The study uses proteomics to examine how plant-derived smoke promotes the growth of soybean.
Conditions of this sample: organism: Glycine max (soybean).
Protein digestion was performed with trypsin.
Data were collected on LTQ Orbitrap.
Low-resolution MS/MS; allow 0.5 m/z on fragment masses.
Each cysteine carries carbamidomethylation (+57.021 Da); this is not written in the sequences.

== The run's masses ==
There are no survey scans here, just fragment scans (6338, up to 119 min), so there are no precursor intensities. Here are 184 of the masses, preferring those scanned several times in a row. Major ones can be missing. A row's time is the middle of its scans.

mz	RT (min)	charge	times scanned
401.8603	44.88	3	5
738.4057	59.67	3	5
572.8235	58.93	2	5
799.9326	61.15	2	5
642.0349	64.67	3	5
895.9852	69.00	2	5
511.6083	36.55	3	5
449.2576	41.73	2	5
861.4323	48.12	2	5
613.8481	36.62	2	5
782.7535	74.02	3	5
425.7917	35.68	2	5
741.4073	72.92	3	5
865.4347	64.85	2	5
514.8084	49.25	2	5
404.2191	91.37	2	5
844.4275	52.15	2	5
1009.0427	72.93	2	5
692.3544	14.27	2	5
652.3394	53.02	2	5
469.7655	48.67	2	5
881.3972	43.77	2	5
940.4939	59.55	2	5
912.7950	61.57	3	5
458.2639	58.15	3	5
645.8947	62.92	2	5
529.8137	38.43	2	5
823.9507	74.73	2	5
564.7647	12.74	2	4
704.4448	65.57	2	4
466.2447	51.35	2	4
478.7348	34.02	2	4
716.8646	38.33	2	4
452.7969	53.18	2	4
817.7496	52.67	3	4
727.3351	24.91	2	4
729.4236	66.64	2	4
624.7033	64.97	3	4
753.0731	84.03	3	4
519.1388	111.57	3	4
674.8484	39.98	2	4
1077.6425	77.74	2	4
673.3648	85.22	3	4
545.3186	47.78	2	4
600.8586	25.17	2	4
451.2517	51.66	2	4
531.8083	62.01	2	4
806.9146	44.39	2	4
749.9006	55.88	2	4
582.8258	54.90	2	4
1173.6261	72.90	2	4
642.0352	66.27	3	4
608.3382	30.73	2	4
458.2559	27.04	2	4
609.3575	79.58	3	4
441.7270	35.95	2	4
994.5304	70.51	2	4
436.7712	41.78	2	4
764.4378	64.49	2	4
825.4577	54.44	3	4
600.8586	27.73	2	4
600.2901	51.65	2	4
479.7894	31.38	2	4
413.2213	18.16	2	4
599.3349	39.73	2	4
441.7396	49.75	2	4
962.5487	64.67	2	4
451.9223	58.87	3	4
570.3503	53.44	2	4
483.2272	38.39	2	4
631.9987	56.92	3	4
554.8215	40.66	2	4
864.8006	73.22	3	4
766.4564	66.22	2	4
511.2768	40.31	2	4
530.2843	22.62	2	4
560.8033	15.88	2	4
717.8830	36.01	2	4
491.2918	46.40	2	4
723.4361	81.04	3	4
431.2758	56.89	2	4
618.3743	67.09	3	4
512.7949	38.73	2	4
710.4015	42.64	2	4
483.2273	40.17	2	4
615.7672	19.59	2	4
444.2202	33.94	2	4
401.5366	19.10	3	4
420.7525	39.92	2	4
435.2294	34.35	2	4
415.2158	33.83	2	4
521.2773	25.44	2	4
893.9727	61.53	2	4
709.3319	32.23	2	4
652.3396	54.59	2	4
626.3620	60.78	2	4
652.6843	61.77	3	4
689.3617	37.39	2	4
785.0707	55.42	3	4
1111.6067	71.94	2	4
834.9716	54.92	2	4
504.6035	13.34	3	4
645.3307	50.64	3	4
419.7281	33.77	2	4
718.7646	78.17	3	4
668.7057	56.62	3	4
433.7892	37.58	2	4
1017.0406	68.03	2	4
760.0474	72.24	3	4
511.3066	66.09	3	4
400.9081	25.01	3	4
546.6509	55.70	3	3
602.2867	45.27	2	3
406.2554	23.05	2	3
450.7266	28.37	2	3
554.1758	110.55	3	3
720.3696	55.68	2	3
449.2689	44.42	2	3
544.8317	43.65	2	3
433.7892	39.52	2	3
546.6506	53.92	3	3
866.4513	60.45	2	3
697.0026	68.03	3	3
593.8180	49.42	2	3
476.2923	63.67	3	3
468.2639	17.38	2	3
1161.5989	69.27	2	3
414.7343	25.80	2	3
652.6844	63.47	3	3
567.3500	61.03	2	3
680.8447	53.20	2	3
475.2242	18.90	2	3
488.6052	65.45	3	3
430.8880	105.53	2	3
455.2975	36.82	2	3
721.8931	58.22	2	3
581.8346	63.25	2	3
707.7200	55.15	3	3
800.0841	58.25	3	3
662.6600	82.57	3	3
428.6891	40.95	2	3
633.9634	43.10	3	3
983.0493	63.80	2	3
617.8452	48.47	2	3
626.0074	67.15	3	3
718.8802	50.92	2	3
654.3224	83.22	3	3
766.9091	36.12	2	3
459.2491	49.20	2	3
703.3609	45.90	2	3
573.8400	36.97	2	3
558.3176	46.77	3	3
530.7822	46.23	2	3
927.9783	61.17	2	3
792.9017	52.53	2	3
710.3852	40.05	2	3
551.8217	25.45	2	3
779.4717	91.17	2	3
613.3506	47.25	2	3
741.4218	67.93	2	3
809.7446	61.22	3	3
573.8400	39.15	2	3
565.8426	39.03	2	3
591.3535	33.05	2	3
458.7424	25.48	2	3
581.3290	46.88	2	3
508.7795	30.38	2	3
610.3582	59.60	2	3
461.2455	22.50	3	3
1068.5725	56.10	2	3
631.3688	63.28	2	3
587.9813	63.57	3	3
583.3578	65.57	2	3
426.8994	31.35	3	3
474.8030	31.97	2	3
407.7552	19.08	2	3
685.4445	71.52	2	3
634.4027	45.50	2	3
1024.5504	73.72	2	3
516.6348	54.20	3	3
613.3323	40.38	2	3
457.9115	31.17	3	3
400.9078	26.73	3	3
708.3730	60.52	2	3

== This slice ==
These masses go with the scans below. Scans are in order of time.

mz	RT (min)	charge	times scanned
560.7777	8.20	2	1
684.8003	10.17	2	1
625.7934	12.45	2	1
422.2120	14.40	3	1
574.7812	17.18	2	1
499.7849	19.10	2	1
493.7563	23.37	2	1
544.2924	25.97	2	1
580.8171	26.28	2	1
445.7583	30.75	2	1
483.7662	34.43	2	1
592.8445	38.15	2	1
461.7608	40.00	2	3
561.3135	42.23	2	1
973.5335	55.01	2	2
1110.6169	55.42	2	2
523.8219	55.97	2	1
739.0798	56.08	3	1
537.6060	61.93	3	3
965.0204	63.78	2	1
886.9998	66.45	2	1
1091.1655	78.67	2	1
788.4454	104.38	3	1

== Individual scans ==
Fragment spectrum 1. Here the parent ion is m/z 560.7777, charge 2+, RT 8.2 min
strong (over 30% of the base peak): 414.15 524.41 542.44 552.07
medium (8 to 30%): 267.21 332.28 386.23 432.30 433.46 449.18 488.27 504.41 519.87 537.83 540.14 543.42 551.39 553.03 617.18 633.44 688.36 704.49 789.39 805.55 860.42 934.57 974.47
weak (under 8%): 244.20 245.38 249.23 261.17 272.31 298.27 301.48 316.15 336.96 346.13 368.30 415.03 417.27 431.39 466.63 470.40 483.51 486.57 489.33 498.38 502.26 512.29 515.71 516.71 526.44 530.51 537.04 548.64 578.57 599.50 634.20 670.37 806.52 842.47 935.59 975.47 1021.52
Ranking:
1. VSETAEATANK [99%]
Peak labels: 261.17 (y2) | 298.27 (b3-H2O) | 316.15 (b3) | 332.28 (y3) | 417.27 (b4) | 433.46 (y4) | 470.40 (b5-H2O) | 488.27 (b5) | 489.33 (b5 isotope) | 504.41 (y5) | 552.07 (precursor-H2O++) | 599.50 (b6-H2O) | 617.18 (b6) | 633.44 (y6) | 670.37 (b7-H2O) | 688.36 (b7) | 704.49 (y7) | 789.39 (b8) | 805.55 (y8) | 806.52 (y8 isotope) | 842.47 (b9-H2O) | 860.42 (b9) | 934.57 (y9) | 935.59 (y9 isotope) | 974.47 (b10) | 975.47 (b10 isotope) | 1021.52 (y10)

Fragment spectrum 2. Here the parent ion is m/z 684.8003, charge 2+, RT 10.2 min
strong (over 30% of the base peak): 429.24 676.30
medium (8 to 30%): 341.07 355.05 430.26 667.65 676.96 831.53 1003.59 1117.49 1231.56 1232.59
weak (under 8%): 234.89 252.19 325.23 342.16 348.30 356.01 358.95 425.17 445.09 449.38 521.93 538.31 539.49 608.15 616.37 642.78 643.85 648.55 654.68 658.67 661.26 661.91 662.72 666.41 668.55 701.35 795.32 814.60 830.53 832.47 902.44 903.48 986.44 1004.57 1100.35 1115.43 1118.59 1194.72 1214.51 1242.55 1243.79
Ranking:
1. HNNTAYENYSR [99%]
Peak labels: 252.19 (b2) | 348.30 (b3-H2O) | 425.17 (y3) | 538.31 (b5) | 539.49 (y4) | 701.35 (b6) | 830.53 (b7) | 831.53 (y6) | 832.47 (y6 isotope) | 902.44 (y7) | 903.48 (y7 isotope) | 1003.59 (y8) | 1004.57 (y8 isotope) | 1117.49 (y9) | 1118.59 (y9 isotope) | 1214.51 (y10-NH3) | 1231.56 (y10) | 1232.59 (y10 isotope)

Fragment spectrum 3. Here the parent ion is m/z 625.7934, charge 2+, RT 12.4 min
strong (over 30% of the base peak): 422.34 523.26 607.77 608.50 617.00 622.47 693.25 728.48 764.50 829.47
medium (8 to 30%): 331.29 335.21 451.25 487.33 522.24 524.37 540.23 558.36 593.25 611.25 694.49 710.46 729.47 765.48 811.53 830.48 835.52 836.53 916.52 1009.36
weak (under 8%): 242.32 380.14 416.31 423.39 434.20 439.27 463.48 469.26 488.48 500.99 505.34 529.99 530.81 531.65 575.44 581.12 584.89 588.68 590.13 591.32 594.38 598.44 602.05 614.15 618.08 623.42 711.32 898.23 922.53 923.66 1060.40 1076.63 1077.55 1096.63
Ranking:
1. GPSSSAAAVTSCR [99%]
Peak labels: 242.32 (b3) | 335.21 (y2) | 416.31 (b5) | 422.34 (y3) | 423.39 (y3 isotope) | 469.26 (b6-H2O) | 487.33 (b6) | 488.48 (b6 isotope) | 523.26 (y4) | 524.37 (y4 isotope) | 558.36 (b7) | 617.00 (precursor-H2O++) | 622.47 (y5) | 623.42 (y5 isotope) | 693.25 (y6) | 710.46 (b9-H2O) | 711.32 (b9-H2O isotope) | 728.48 (b9) | 729.47 (b9 isotope) | 764.50 (y7) | 765.48 (y7 isotope) | 811.53 (b10-H2O) | 829.47 (b10) | 830.48 (b10 isotope) | 835.52 (y8) | 836.53 (y8 isotope) | 916.52 (b11) | 922.53 (y9) | 1076.63 (b12) | 1077.55 (b12 isotope) | 1096.63 (y11)

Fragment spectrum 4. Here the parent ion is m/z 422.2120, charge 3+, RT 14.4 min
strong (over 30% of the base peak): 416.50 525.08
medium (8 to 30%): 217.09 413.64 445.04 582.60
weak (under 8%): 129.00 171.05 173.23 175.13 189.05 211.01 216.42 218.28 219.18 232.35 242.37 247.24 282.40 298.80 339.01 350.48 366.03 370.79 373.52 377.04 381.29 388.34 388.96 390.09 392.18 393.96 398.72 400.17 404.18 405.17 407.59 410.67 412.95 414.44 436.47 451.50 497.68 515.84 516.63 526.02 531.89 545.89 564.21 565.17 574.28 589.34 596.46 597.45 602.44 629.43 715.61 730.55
Ranking:
1. TDCLVLHNHR [99%]
Peak labels: 217.09 (b2) | 339.01 (y5++) | 388.34 (y6++) | 416.50 (precursor-H2O+++) | 445.04 (y7++) | 525.08 (y8++) | 582.60 (y9++)

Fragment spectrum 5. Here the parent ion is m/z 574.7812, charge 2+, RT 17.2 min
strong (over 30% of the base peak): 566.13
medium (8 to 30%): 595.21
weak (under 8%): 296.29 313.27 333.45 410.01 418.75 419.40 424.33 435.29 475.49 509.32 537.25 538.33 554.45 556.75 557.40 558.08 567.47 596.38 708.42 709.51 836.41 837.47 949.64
Ranking:
1. QAIQICCQK [99%]
Peak labels: 313.27 (b3) | 418.75 (y6++) | 424.33 (b4-NH3) | 435.29 (y3) | 475.49 (y7++) | 537.25 (b5-NH3) | 538.33 (b5-NH3 isotope) | 554.45 (b5) | 566.13 (precursor-H2O++) | 595.21 (y4) | 596.38 (y4 isotope) | 708.42 (y5) | 709.51 (y5 isotope) | 836.41 (y6) | 837.47 (y6 isotope)

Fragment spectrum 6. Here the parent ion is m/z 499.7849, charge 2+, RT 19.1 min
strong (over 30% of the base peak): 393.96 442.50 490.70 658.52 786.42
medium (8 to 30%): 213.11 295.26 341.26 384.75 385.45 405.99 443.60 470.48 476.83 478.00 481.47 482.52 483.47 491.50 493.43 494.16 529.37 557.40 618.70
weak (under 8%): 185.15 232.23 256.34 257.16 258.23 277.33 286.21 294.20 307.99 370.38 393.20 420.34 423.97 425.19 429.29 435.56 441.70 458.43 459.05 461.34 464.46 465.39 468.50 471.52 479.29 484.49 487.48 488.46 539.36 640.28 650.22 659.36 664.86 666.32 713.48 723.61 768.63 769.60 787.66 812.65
Ranking:
1. IVQESPLGR [99%]
Peak labels: 185.15 (a2) | 213.11 (b2) | 232.23 (y2) | 341.26 (b3) | 393.96 (y7++) | 442.50 (y4) | 443.60 (y4 isotope) | 470.48 (b4) | 471.52 (b4 isotope) | 490.70 (precursor-H2O++) | 529.37 (y5) | 539.36 (b5-H2O) | 557.40 (b5) | 658.52 (y6) | 659.36 (y6 isotope) | 786.42 (y7)

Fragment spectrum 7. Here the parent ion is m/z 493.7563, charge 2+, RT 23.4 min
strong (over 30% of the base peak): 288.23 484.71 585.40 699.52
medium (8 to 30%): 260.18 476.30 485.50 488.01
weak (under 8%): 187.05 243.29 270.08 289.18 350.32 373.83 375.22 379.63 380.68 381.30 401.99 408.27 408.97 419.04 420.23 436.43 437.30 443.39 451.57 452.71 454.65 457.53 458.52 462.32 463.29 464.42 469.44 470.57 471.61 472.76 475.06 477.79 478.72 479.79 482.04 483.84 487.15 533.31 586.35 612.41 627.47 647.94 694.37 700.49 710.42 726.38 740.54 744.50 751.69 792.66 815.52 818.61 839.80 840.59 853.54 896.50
Ranking:
1. TWNPINNK [99%]
Peak labels: 260.18 (a2) | 270.08 (b2-H2O) | 288.23 (b2) | 375.22 (y3) | 484.71 (precursor-H2O++) | 488.01 (y4) | 585.40 (y5) | 586.35 (y5 isotope) | 699.52 (y6) | 700.49 (y6 isotope)

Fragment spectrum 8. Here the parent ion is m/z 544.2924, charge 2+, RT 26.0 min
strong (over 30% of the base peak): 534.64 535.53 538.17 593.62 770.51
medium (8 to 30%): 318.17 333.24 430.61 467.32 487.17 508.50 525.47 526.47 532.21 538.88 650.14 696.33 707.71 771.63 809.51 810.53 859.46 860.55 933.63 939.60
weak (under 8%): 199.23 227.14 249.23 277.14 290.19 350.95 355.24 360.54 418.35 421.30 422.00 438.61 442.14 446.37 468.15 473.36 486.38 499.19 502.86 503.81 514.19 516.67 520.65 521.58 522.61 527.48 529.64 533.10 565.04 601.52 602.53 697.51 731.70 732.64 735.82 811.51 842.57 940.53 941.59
Ranking:
1. GPYPADQVLK [45%]
2. GPYPADQVIK [45%]
I/L variants: identical fragment masses.
Peak labels (top candidate): 290.19 (a3) | 318.17 (b3) | 467.32 (y8++) | 486.38 (b5) | 487.17 (y4) | 535.53 (precursor-H2O++) | 602.53 (y5) | 770.51 (y7) | 771.63 (y7 isotope) | 933.63 (y8) | 941.59 (b9)

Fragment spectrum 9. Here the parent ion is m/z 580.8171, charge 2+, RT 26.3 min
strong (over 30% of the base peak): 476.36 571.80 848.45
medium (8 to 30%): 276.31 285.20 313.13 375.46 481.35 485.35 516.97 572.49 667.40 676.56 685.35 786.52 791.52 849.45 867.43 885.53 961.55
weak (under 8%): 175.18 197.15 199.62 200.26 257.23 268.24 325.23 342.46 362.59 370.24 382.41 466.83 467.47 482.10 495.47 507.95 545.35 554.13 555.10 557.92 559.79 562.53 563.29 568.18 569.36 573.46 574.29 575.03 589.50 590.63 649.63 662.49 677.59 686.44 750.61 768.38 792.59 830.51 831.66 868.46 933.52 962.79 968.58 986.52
Ranking:
1. AGALGDSITVTR [99%]
Peak labels: 200.26 (b3) | 276.31 (y2) | 285.20 (a4) | 313.13 (b4) | 342.46 (a5) | 370.24 (b5) | 375.46 (y3) | 467.47 (b6-H2O) | 476.36 (y4) | 481.35 (y9++) | 485.35 (b6) | 516.97 (y10++) | 545.35 (y11++) | 571.80 (precursor-H2O++) | 589.50 (y5) | 590.63 (y5 isotope) | 667.40 (b8-H2O) | 676.56 (y6) | 677.59 (y6 isotope) | 685.35 (b8) | 686.44 (b8 isotope) | 768.38 (b9-H2O) | 786.52 (b9) | 791.52 (y7) | 792.59 (y7 isotope) | 830.51 (y8-H2O) | 831.66 (y8-H2O isotope) | 848.45 (y8) | 849.45 (y8 isotope) | 867.43 (b10-H2O) | 868.46 (b10-H2O isotope) | 885.53 (b10) | 961.55 (y9) | 968.58 (b11-H2O) | 986.52 (b11)

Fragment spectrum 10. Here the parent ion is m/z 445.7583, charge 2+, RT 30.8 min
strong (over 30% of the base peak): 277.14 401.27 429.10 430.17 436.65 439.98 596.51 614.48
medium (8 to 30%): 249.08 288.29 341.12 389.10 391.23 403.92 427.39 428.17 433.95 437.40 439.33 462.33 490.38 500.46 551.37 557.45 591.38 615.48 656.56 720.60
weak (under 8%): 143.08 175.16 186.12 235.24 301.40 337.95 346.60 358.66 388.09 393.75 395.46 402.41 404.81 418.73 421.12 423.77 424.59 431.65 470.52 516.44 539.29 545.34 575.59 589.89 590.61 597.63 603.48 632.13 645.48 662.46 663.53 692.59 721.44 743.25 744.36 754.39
Ranking:
1. FENVILR [99%]
Peak labels: 175.16 (y1) | 249.08 (a2) | 277.14 (b2) | 288.29 (y2) | 391.23 (b3) | 401.27 (y3) | 402.41 (y3 isotope) | 436.65 (precursor-H2O++) | 462.33 (a4) | 490.38 (b4) | 500.46 (y4) | 603.48 (b5) | 614.48 (y5) | 615.48 (y5 isotope)

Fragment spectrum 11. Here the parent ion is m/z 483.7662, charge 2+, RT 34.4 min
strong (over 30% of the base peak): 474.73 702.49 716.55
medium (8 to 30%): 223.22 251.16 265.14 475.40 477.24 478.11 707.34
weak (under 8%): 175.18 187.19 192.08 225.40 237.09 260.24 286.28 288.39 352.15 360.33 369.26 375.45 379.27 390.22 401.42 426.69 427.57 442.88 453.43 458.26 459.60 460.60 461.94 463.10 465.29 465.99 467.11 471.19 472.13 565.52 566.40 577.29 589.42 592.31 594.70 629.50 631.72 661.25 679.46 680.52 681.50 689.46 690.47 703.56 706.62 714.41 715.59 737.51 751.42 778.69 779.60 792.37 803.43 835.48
Ranking:
1. SYSDLLIR [70%]
2. something else [30%]
Peak labels: 175.18 (y1) | 223.22 (a2) | 251.16 (b2) | 288.39 (y2) | 401.42 (y3) | 474.73 (precursor-H2O++) | 566.40 (b5) | 629.50 (y5) | 679.46 (b6) | 716.55 (y6)

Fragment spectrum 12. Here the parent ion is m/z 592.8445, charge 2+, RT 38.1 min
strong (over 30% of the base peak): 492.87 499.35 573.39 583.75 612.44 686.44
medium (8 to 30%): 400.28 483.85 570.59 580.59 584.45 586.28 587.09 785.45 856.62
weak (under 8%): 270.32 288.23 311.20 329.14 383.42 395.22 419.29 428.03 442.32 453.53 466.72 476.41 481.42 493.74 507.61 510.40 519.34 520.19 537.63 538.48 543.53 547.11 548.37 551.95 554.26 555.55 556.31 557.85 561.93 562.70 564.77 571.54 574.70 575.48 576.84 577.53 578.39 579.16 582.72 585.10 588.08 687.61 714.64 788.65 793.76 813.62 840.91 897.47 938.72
Ranking:
1. VTQAVLPGMLR [99%]
Peak labels: 288.23 (y2) | 311.20 (b3-H2O) | 329.14 (b3) | 400.28 (b4) | 419.29 (y3) | 476.41 (y4) | 481.42 (b5-H2O) | 492.87 (y9++) | 499.35 (b5) | 573.39 (y5) | 583.75 (precursor-H2O++) | 612.44 (b6) | 686.44 (y6) | 687.61 (y6 isotope) | 785.45 (y7) | 856.62 (y8) | 897.47 (b9)

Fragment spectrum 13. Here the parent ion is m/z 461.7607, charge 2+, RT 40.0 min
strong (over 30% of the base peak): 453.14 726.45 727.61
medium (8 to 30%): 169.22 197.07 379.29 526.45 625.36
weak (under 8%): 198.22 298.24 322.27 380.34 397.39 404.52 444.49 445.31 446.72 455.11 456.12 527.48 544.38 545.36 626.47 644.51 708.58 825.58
Ranking:
1. PVTVFGFR [99%]
Peak labels: 169.22 (a2) | 197.07 (b2) | 298.24 (b3) | 322.27 (y2) | 379.29 (y3) | 380.34 (y3 isotope) | 397.39 (b4) | 453.14 (precursor-H2O++) | 526.45 (y4 or b5-H2O) | 544.38 (b5) | 545.36 (b5 isotope) | 625.36 (y5) | 626.47 (y5 isotope) | 726.45 (y6) | 727.61 (y6 isotope) | 825.58 (y7)

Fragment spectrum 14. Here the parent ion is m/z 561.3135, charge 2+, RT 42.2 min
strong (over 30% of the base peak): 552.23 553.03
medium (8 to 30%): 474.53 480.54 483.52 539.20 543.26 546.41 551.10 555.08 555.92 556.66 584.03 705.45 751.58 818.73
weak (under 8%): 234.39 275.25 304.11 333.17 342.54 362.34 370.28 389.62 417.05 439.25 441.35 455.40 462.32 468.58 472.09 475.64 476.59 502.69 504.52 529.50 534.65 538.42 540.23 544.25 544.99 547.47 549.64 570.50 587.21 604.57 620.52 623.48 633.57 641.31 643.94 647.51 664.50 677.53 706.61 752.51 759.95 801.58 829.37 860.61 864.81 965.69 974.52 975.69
Ranking:
1. VGFLTELSGAK [99%]
Peak labels: 275.25 (y3) | 362.34 (y4) | 474.53 (y9-H2O++) | 483.52 (y9++) | 552.23 (precursor-H2O++) | 604.57 (y6) | 647.51 (b6) | 705.45 (y7) | 706.61 (y7 isotope) | 818.73 (y8) | 965.69 (y9)

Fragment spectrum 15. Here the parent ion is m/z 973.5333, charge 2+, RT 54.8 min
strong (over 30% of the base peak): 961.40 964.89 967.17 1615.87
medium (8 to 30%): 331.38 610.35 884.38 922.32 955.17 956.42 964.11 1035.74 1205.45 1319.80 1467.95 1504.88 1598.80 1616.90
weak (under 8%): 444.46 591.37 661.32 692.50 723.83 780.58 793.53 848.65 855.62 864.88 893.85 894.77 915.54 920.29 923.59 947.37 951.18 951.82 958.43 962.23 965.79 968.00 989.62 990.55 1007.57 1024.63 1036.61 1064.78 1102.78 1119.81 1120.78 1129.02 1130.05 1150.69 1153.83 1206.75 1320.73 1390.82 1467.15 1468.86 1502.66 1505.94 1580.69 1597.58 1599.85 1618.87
Ranking:
1. QSLINANGIIETTFLPSK [99%]
Peak labels: 331.38 (y3) | 444.46 (y4) | 591.37 (y5) | 610.35 (b6-NH3) | 692.50 (y6) | 780.58 (b8-H2O) | 793.53 (y7) | 922.32 (y8) | 964.89 (precursor-H2O++) | 1007.57 (b10-NH3) | 1024.63 (b10) | 1035.74 (y9) | 1036.61 (y9 isotope) | 1153.83 (b11) | 1319.80 (y12) | 1320.73 (y12 isotope) | 1390.82 (y13) | 1502.66 (b14) | 1504.88 (y14) | 1505.94 (y14 isotope) | 1598.80 (b15-NH3) | 1615.87 (b15) | 1616.90 (b15 isotope)

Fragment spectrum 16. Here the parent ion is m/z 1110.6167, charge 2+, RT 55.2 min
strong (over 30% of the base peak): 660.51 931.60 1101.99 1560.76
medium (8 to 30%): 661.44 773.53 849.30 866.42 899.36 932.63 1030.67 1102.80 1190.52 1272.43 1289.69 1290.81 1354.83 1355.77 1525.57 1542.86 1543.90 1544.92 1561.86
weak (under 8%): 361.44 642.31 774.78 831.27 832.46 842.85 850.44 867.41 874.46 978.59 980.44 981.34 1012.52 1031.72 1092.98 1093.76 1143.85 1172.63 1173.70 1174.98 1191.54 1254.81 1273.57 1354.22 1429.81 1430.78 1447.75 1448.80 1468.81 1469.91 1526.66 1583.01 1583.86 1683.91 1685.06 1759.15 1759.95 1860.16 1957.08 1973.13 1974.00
Ranking:
1. FLYITNNPNIVGTIPTTITK [99%]
Peak labels: 361.44 (y3) | 660.51 (y6) | 661.44 (y6 isotope) | 773.53 (y7) | 849.30 (b7-NH3) | 850.44 (b7-NH3 isotope) | 866.42 (b7) | 867.41 (b7 isotope) | 874.46 (y8) | 899.36 (y17++) | 931.60 (y9) | 932.63 (y9 isotope) | 1012.52 (y10-H2O) | 1030.67 (y10) | 1031.72 (y10 isotope) | 1101.99 (precursor-H2O++) | 1143.85 (y11) | 1172.63 (b10-H2O) | 1173.70 (b10-NH3) | 1190.52 (b10) | 1191.54 (b10 isotope) | 1289.69 (b11) | 1290.81 (b11 isotope) | 1354.83 (y13) | 1355.77 (y13 isotope) | 1429.81 (b13-H2O) | 1447.75 (b13) | 1448.80 (b13 isotope) | 1468.81 (y14) | 1469.91 (y14 isotope) | 1542.86 (b14-H2O) | 1543.90 (b14-NH3) | 1544.92 (b14-NH3 isotope) | 1560.76 (b14) | 1561.86 (b14 isotope) | 1583.01 (y15) | 1583.86 (y15 isotope) | 1683.91 (y16) | 1685.06 (y16 isotope) | 1759.15 (b16) | 1759.95 (b16 isotope) | 1860.16 (b17) | 1973.13 (b18) | 1974.00 (b18 isotope)

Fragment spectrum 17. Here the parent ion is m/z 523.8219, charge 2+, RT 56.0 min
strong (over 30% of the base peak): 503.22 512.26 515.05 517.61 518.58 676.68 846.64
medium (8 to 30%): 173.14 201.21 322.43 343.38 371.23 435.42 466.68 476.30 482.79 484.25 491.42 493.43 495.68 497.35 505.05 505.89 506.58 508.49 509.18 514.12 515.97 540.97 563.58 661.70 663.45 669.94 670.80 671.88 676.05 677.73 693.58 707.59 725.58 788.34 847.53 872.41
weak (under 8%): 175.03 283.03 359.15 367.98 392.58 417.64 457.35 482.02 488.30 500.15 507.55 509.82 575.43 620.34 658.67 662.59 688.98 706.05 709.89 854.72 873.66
Ranking:
1. TVGILQLFR [99%]
Peak labels: 173.14 (a2) | 175.03 (y1) | 201.21 (b2) | 322.43 (y2) | 371.23 (b4) | 435.42 (y3) | 484.25 (b5) | 515.05 (precursor-H2O++) | 563.58 (y4) | 676.68 (y5) | 677.73 (y5 isotope) | 707.59 (b7-H2O) | 725.58 (b7) | 846.64 (y7) | 847.53 (y7 isotope) | 854.72 (b8-H2O)

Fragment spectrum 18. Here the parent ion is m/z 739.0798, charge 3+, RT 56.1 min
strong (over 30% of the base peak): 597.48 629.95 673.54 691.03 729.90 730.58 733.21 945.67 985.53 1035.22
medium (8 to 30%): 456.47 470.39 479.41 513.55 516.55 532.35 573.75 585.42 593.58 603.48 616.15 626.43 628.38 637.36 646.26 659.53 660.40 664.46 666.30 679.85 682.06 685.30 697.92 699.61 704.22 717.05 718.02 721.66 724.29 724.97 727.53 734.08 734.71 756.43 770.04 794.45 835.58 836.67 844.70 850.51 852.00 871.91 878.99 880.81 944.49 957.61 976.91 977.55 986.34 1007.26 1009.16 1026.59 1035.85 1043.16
Ranking:
1. LPNLHFIPVNISNQDGPIVK [99%]
Peak labels: 456.47 (y4) | 516.55 (b9++) | 628.38 (y6) | 629.95 (b11++) | 673.54 (b12++) | 691.03 (y13++) | 730.58 (b13++) | 733.21 (precursor-H2O+++) | 756.43 (y7) | 794.45 (b14++) | 835.58 (b7) | 836.67 (b7 isotope) | 852.00 (b15++) | 957.61 (y9) | 985.53 (b18++) | 1035.22 (b19++)

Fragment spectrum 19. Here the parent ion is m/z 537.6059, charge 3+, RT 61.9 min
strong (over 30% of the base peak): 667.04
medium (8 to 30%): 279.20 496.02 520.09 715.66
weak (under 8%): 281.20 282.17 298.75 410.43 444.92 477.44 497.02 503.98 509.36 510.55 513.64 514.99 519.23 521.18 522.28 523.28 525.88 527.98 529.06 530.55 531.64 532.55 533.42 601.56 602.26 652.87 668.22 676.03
Ranking:
1. LFLLDHHDPIMPY [99%]
Peak labels: 279.20 (y2) | 496.02 (b8++ or y8-H2O++) | 601.56 (b10++) | 667.04 (b11++) | 676.03 (y11++) | 715.66 (b12++)

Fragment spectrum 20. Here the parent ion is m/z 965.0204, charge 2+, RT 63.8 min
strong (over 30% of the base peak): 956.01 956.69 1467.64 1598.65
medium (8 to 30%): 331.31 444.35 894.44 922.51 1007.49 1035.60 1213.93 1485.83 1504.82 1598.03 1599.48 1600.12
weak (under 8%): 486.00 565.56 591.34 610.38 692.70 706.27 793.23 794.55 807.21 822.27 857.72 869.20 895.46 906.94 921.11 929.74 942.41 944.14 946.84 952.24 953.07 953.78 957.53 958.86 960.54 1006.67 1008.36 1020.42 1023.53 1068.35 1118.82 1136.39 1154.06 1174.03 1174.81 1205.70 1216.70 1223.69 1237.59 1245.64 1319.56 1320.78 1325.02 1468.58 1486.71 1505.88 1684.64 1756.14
Relative to scan 15, the neutral mass is about 17.03 Da lighter. Recurring here: that scan's y3, y4, y5, y8, y9 and y14. Moved by the same mass: scan 15's b10 to 1007.49, b14 to 1485.83, b15 to 1598.65.
Ranking:
1. (-17.03)-QSLINANGIIETTFLPSK [99%]
Peak labels: 331.31 (y3) | 444.35 (y4) | 591.34 (y5) | 610.38 (b6) | 706.27 (b7-H2O) | 894.44 (b9) | 895.46 (b9 isotope) | 922.51 (y8) | 956.01 (precursor-H2O++) | 1007.49 (b10) | 1008.36 (b10 isotope) | 1035.60 (y9) | 1205.70 (y11) | 1237.59 (b12) | 1320.78 (b13-H2O) | 1467.64 (b14-H2O) | 1468.58 (b14-H2O isotope) | 1485.83 (b14) | 1504.82 (y14) | 1505.88 (y14 isotope) | 1598.65 (b15) | 1599.48 (b15 isotope)

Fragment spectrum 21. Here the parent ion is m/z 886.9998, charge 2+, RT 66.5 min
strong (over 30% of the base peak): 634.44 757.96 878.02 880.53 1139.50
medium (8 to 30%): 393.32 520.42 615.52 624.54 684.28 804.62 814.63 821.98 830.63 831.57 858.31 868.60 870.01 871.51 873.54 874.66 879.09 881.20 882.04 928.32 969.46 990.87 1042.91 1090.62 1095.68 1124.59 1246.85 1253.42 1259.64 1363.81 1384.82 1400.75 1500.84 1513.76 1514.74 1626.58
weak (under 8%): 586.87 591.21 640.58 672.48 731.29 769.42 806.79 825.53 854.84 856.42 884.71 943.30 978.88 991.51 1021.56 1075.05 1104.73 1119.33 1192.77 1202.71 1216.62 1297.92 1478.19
Ranking:
1. (+42.01)-ASLGGLQNVSGINFLIK [99%]
Peak labels: 520.42 (y4) | 634.44 (y5) | 804.62 (y7) | 830.63 (y16++) | 873.54 (y8-H2O) | 878.02 (precursor-H2O++) | 969.46 (b10) | 1104.73 (y10) | 1139.50 (b12) | 1253.42 (b13) | 1384.82 (y13-H2O) | 1400.75 (b14) | 1513.76 (b15)

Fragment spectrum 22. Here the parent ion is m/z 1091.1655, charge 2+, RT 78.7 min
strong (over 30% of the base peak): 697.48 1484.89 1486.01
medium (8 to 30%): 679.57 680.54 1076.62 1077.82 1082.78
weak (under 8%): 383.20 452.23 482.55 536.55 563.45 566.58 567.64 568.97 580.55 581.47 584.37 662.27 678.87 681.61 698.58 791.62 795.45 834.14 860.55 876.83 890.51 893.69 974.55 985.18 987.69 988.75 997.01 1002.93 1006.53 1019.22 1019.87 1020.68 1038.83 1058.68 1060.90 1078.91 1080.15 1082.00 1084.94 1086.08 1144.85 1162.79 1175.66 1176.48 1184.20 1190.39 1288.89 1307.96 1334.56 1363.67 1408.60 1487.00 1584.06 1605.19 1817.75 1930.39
Ranking:
1. VLGINTVPVLVGPVSYLLLSK [90%]
Peak labels: 679.57 (b7-H2O) | 680.54 (b7-NH3) | 681.61 (b7-NH3 isotope) | 697.48 (b7) | 698.58 (b7 isotope) | 988.75 (b10-H2O) | 1006.53 (b10) | 1019.87 (y9) | 1020.68 (y9 isotope) | 1058.68 (y10-H2O) | 1076.62 (y10) | 1077.82 (y10 isotope) | 1162.79 (b12) | 1175.66 (y11) | 1176.48 (y11 isotope) | 1288.89 (y12) | 1484.89 (y14) | 1486.01 (y14 isotope) | 1930.39 (b19-H2O)

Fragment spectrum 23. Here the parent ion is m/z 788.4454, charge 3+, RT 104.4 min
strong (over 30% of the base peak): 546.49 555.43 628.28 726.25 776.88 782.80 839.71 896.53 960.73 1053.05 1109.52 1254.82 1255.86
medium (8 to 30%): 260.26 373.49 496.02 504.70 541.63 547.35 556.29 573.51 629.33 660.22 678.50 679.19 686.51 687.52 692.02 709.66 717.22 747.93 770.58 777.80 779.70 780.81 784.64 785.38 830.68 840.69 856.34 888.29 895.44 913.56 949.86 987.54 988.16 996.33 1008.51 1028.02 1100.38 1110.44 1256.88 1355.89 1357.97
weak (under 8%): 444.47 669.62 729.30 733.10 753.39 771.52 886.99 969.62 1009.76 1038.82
Ranking:
1. HIGMIAGGTGITPMLQVIEAILK [99%]
Peak labels: 260.26 (y2) | 373.49 (y3) | 444.47 (y4) | 496.02 (b11-H2O++) | 504.70 (b11++) | 546.49 (b12-H2O++) | 555.43 (b12++) | 573.51 (y5) | 628.28 (y11++) | 678.50 (y12++) | 686.51 (y6) | 687.52 (y6 isotope) | 717.22 (b15-H2O++) | 726.25 (b15++) | 782.80 (precursor-H2O+++) | 785.38 (y7) | 830.68 (b17-H2O++) | 839.71 (b17++) | 886.99 (b18-H2O++) | 895.44 (b10) | 913.56 (y8) | 960.73 (b19++) | 996.33 (b20++) | 1008.51 (b11) | 1009.76 (y9-NH3) | 1053.05 (b21++) | 1100.38 (b22-H2O++) | 1109.52 (b12 or b22++) | 1254.82 (y11) | 1255.86 (y11 isotope) | 1355.89 (y12)

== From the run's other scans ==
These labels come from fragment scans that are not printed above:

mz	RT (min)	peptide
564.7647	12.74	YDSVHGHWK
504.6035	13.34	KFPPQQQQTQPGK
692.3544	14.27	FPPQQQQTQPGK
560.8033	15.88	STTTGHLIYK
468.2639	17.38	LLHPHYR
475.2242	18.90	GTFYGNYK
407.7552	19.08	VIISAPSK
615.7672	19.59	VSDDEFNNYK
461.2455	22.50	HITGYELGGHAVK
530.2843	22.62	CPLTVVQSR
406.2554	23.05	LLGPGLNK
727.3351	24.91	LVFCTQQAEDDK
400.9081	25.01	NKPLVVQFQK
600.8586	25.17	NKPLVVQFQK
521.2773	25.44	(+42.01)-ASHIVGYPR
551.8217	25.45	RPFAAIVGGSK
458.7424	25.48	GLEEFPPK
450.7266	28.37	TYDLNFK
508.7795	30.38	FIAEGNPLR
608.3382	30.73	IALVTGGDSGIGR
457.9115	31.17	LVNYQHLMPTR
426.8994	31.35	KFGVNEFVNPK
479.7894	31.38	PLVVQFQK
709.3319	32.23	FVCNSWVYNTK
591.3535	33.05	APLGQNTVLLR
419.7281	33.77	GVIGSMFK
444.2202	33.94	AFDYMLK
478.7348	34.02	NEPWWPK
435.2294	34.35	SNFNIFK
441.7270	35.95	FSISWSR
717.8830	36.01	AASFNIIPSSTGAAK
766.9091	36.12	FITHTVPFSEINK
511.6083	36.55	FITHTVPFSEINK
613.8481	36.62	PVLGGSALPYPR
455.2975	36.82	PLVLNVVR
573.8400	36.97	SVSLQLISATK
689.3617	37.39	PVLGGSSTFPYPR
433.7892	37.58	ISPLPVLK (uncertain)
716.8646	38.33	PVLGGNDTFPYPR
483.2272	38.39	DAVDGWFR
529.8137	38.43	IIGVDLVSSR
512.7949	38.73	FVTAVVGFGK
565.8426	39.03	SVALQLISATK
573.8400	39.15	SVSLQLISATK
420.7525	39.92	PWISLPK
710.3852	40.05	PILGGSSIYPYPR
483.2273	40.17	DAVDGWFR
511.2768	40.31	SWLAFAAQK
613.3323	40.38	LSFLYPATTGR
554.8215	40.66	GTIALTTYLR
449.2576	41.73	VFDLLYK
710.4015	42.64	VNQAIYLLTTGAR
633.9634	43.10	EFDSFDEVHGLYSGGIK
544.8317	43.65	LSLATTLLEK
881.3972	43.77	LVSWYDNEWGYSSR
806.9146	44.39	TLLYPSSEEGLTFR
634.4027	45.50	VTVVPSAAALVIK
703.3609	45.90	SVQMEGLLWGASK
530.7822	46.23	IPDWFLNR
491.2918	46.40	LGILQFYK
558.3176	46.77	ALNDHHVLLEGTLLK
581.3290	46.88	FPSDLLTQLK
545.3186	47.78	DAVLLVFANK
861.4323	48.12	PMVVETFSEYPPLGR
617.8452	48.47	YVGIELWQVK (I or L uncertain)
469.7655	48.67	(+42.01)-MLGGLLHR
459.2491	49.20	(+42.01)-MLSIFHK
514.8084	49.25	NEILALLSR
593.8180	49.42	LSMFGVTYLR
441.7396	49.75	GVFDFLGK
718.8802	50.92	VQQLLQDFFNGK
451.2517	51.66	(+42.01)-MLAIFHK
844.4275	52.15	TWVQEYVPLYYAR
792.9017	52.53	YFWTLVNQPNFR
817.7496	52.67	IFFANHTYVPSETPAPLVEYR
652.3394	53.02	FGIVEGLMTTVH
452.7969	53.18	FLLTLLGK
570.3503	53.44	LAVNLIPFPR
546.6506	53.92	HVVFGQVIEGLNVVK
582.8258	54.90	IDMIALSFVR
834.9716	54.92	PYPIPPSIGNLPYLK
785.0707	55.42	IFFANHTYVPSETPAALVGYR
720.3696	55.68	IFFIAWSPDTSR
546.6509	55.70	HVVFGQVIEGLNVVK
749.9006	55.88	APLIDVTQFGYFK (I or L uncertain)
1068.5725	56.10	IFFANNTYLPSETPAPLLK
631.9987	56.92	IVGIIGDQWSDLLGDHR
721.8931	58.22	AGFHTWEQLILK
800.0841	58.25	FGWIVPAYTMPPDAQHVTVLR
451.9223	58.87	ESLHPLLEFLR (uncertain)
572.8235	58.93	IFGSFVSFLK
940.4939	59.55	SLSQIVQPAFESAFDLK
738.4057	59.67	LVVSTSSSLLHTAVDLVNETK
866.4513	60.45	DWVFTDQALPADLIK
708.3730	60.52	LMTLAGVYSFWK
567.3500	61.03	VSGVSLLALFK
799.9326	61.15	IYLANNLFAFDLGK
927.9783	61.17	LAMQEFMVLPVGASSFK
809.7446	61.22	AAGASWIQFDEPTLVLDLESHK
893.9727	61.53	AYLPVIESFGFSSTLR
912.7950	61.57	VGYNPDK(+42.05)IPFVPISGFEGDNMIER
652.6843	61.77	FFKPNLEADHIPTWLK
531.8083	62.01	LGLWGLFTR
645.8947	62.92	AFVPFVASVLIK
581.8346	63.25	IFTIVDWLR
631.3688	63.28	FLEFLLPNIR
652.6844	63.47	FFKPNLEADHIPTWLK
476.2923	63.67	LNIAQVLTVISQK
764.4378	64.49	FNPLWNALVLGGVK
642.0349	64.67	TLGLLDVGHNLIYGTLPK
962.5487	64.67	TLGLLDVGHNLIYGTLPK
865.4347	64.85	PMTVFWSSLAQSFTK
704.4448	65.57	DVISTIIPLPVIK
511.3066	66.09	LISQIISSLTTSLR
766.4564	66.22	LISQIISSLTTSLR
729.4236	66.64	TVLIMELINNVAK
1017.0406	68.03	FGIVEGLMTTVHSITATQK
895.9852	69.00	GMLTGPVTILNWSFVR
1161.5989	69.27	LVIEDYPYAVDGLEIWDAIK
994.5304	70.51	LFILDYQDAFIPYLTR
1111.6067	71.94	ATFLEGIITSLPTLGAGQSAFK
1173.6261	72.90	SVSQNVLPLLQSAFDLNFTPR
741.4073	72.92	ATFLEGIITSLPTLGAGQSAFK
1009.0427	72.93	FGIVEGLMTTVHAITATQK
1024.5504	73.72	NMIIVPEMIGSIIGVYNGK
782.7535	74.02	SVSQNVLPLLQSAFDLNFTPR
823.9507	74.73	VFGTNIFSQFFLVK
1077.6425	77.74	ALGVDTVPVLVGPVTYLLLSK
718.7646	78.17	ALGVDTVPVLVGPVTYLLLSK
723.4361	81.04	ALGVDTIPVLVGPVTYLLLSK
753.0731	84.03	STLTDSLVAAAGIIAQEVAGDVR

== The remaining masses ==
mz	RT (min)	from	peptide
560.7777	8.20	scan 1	VSETAEATANK
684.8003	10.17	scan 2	HNNTAYENYSR
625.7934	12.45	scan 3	GPSSSAAAVTSCR
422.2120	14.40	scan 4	TDCLVLHNHR
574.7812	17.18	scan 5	QAIQICCQK
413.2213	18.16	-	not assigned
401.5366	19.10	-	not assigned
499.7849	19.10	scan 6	IVQESPLGR
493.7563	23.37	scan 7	TWNPINNK
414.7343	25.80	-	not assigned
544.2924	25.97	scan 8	GPYPADQVLK (I or L uncertain)
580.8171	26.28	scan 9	AGALGDSITVTR
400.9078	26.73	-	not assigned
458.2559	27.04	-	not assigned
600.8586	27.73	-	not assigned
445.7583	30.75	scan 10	FENVILR
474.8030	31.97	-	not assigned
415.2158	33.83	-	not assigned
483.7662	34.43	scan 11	SYSDLLIR (uncertain)
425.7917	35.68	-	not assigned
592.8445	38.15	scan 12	VTQAVLPGMLR
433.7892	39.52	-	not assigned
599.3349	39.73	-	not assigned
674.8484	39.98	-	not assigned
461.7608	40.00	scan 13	PVTVFGFR
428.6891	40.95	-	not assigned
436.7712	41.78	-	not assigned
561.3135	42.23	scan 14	VGFLTELSGAK
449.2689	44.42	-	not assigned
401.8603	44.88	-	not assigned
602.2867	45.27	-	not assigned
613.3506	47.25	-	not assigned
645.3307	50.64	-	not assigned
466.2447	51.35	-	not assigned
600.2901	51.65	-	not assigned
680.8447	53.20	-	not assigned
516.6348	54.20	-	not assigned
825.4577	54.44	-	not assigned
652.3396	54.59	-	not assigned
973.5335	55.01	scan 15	QSLINANGIIETTFLPSK
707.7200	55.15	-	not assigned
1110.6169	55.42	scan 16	FLYITNNPNIVGTIPTTITK
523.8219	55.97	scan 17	TVGILQLFR
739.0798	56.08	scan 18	LPNLHFIPVNISNQDGPIVK
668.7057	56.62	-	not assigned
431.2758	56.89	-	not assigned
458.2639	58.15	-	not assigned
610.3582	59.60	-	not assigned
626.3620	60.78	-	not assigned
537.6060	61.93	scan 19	LFLLDHHDPIMPY
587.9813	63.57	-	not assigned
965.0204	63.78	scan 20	(-17.03)-QSLINANGIIETTFLPSK
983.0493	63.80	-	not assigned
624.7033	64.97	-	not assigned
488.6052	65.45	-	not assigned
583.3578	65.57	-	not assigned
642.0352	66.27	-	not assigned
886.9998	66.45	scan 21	(+42.01)-ASLGGLQNVSGINFLIK
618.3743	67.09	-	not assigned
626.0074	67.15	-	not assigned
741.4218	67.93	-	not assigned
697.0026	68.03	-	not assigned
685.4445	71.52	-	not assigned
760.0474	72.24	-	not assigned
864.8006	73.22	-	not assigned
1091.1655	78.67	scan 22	VLGINTVPVLVGPVSYLLLSK
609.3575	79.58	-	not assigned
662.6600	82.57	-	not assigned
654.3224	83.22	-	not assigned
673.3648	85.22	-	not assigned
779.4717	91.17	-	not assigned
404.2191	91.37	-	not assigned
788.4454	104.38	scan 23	HIGMIAGGTGITPMLQVIEAILK
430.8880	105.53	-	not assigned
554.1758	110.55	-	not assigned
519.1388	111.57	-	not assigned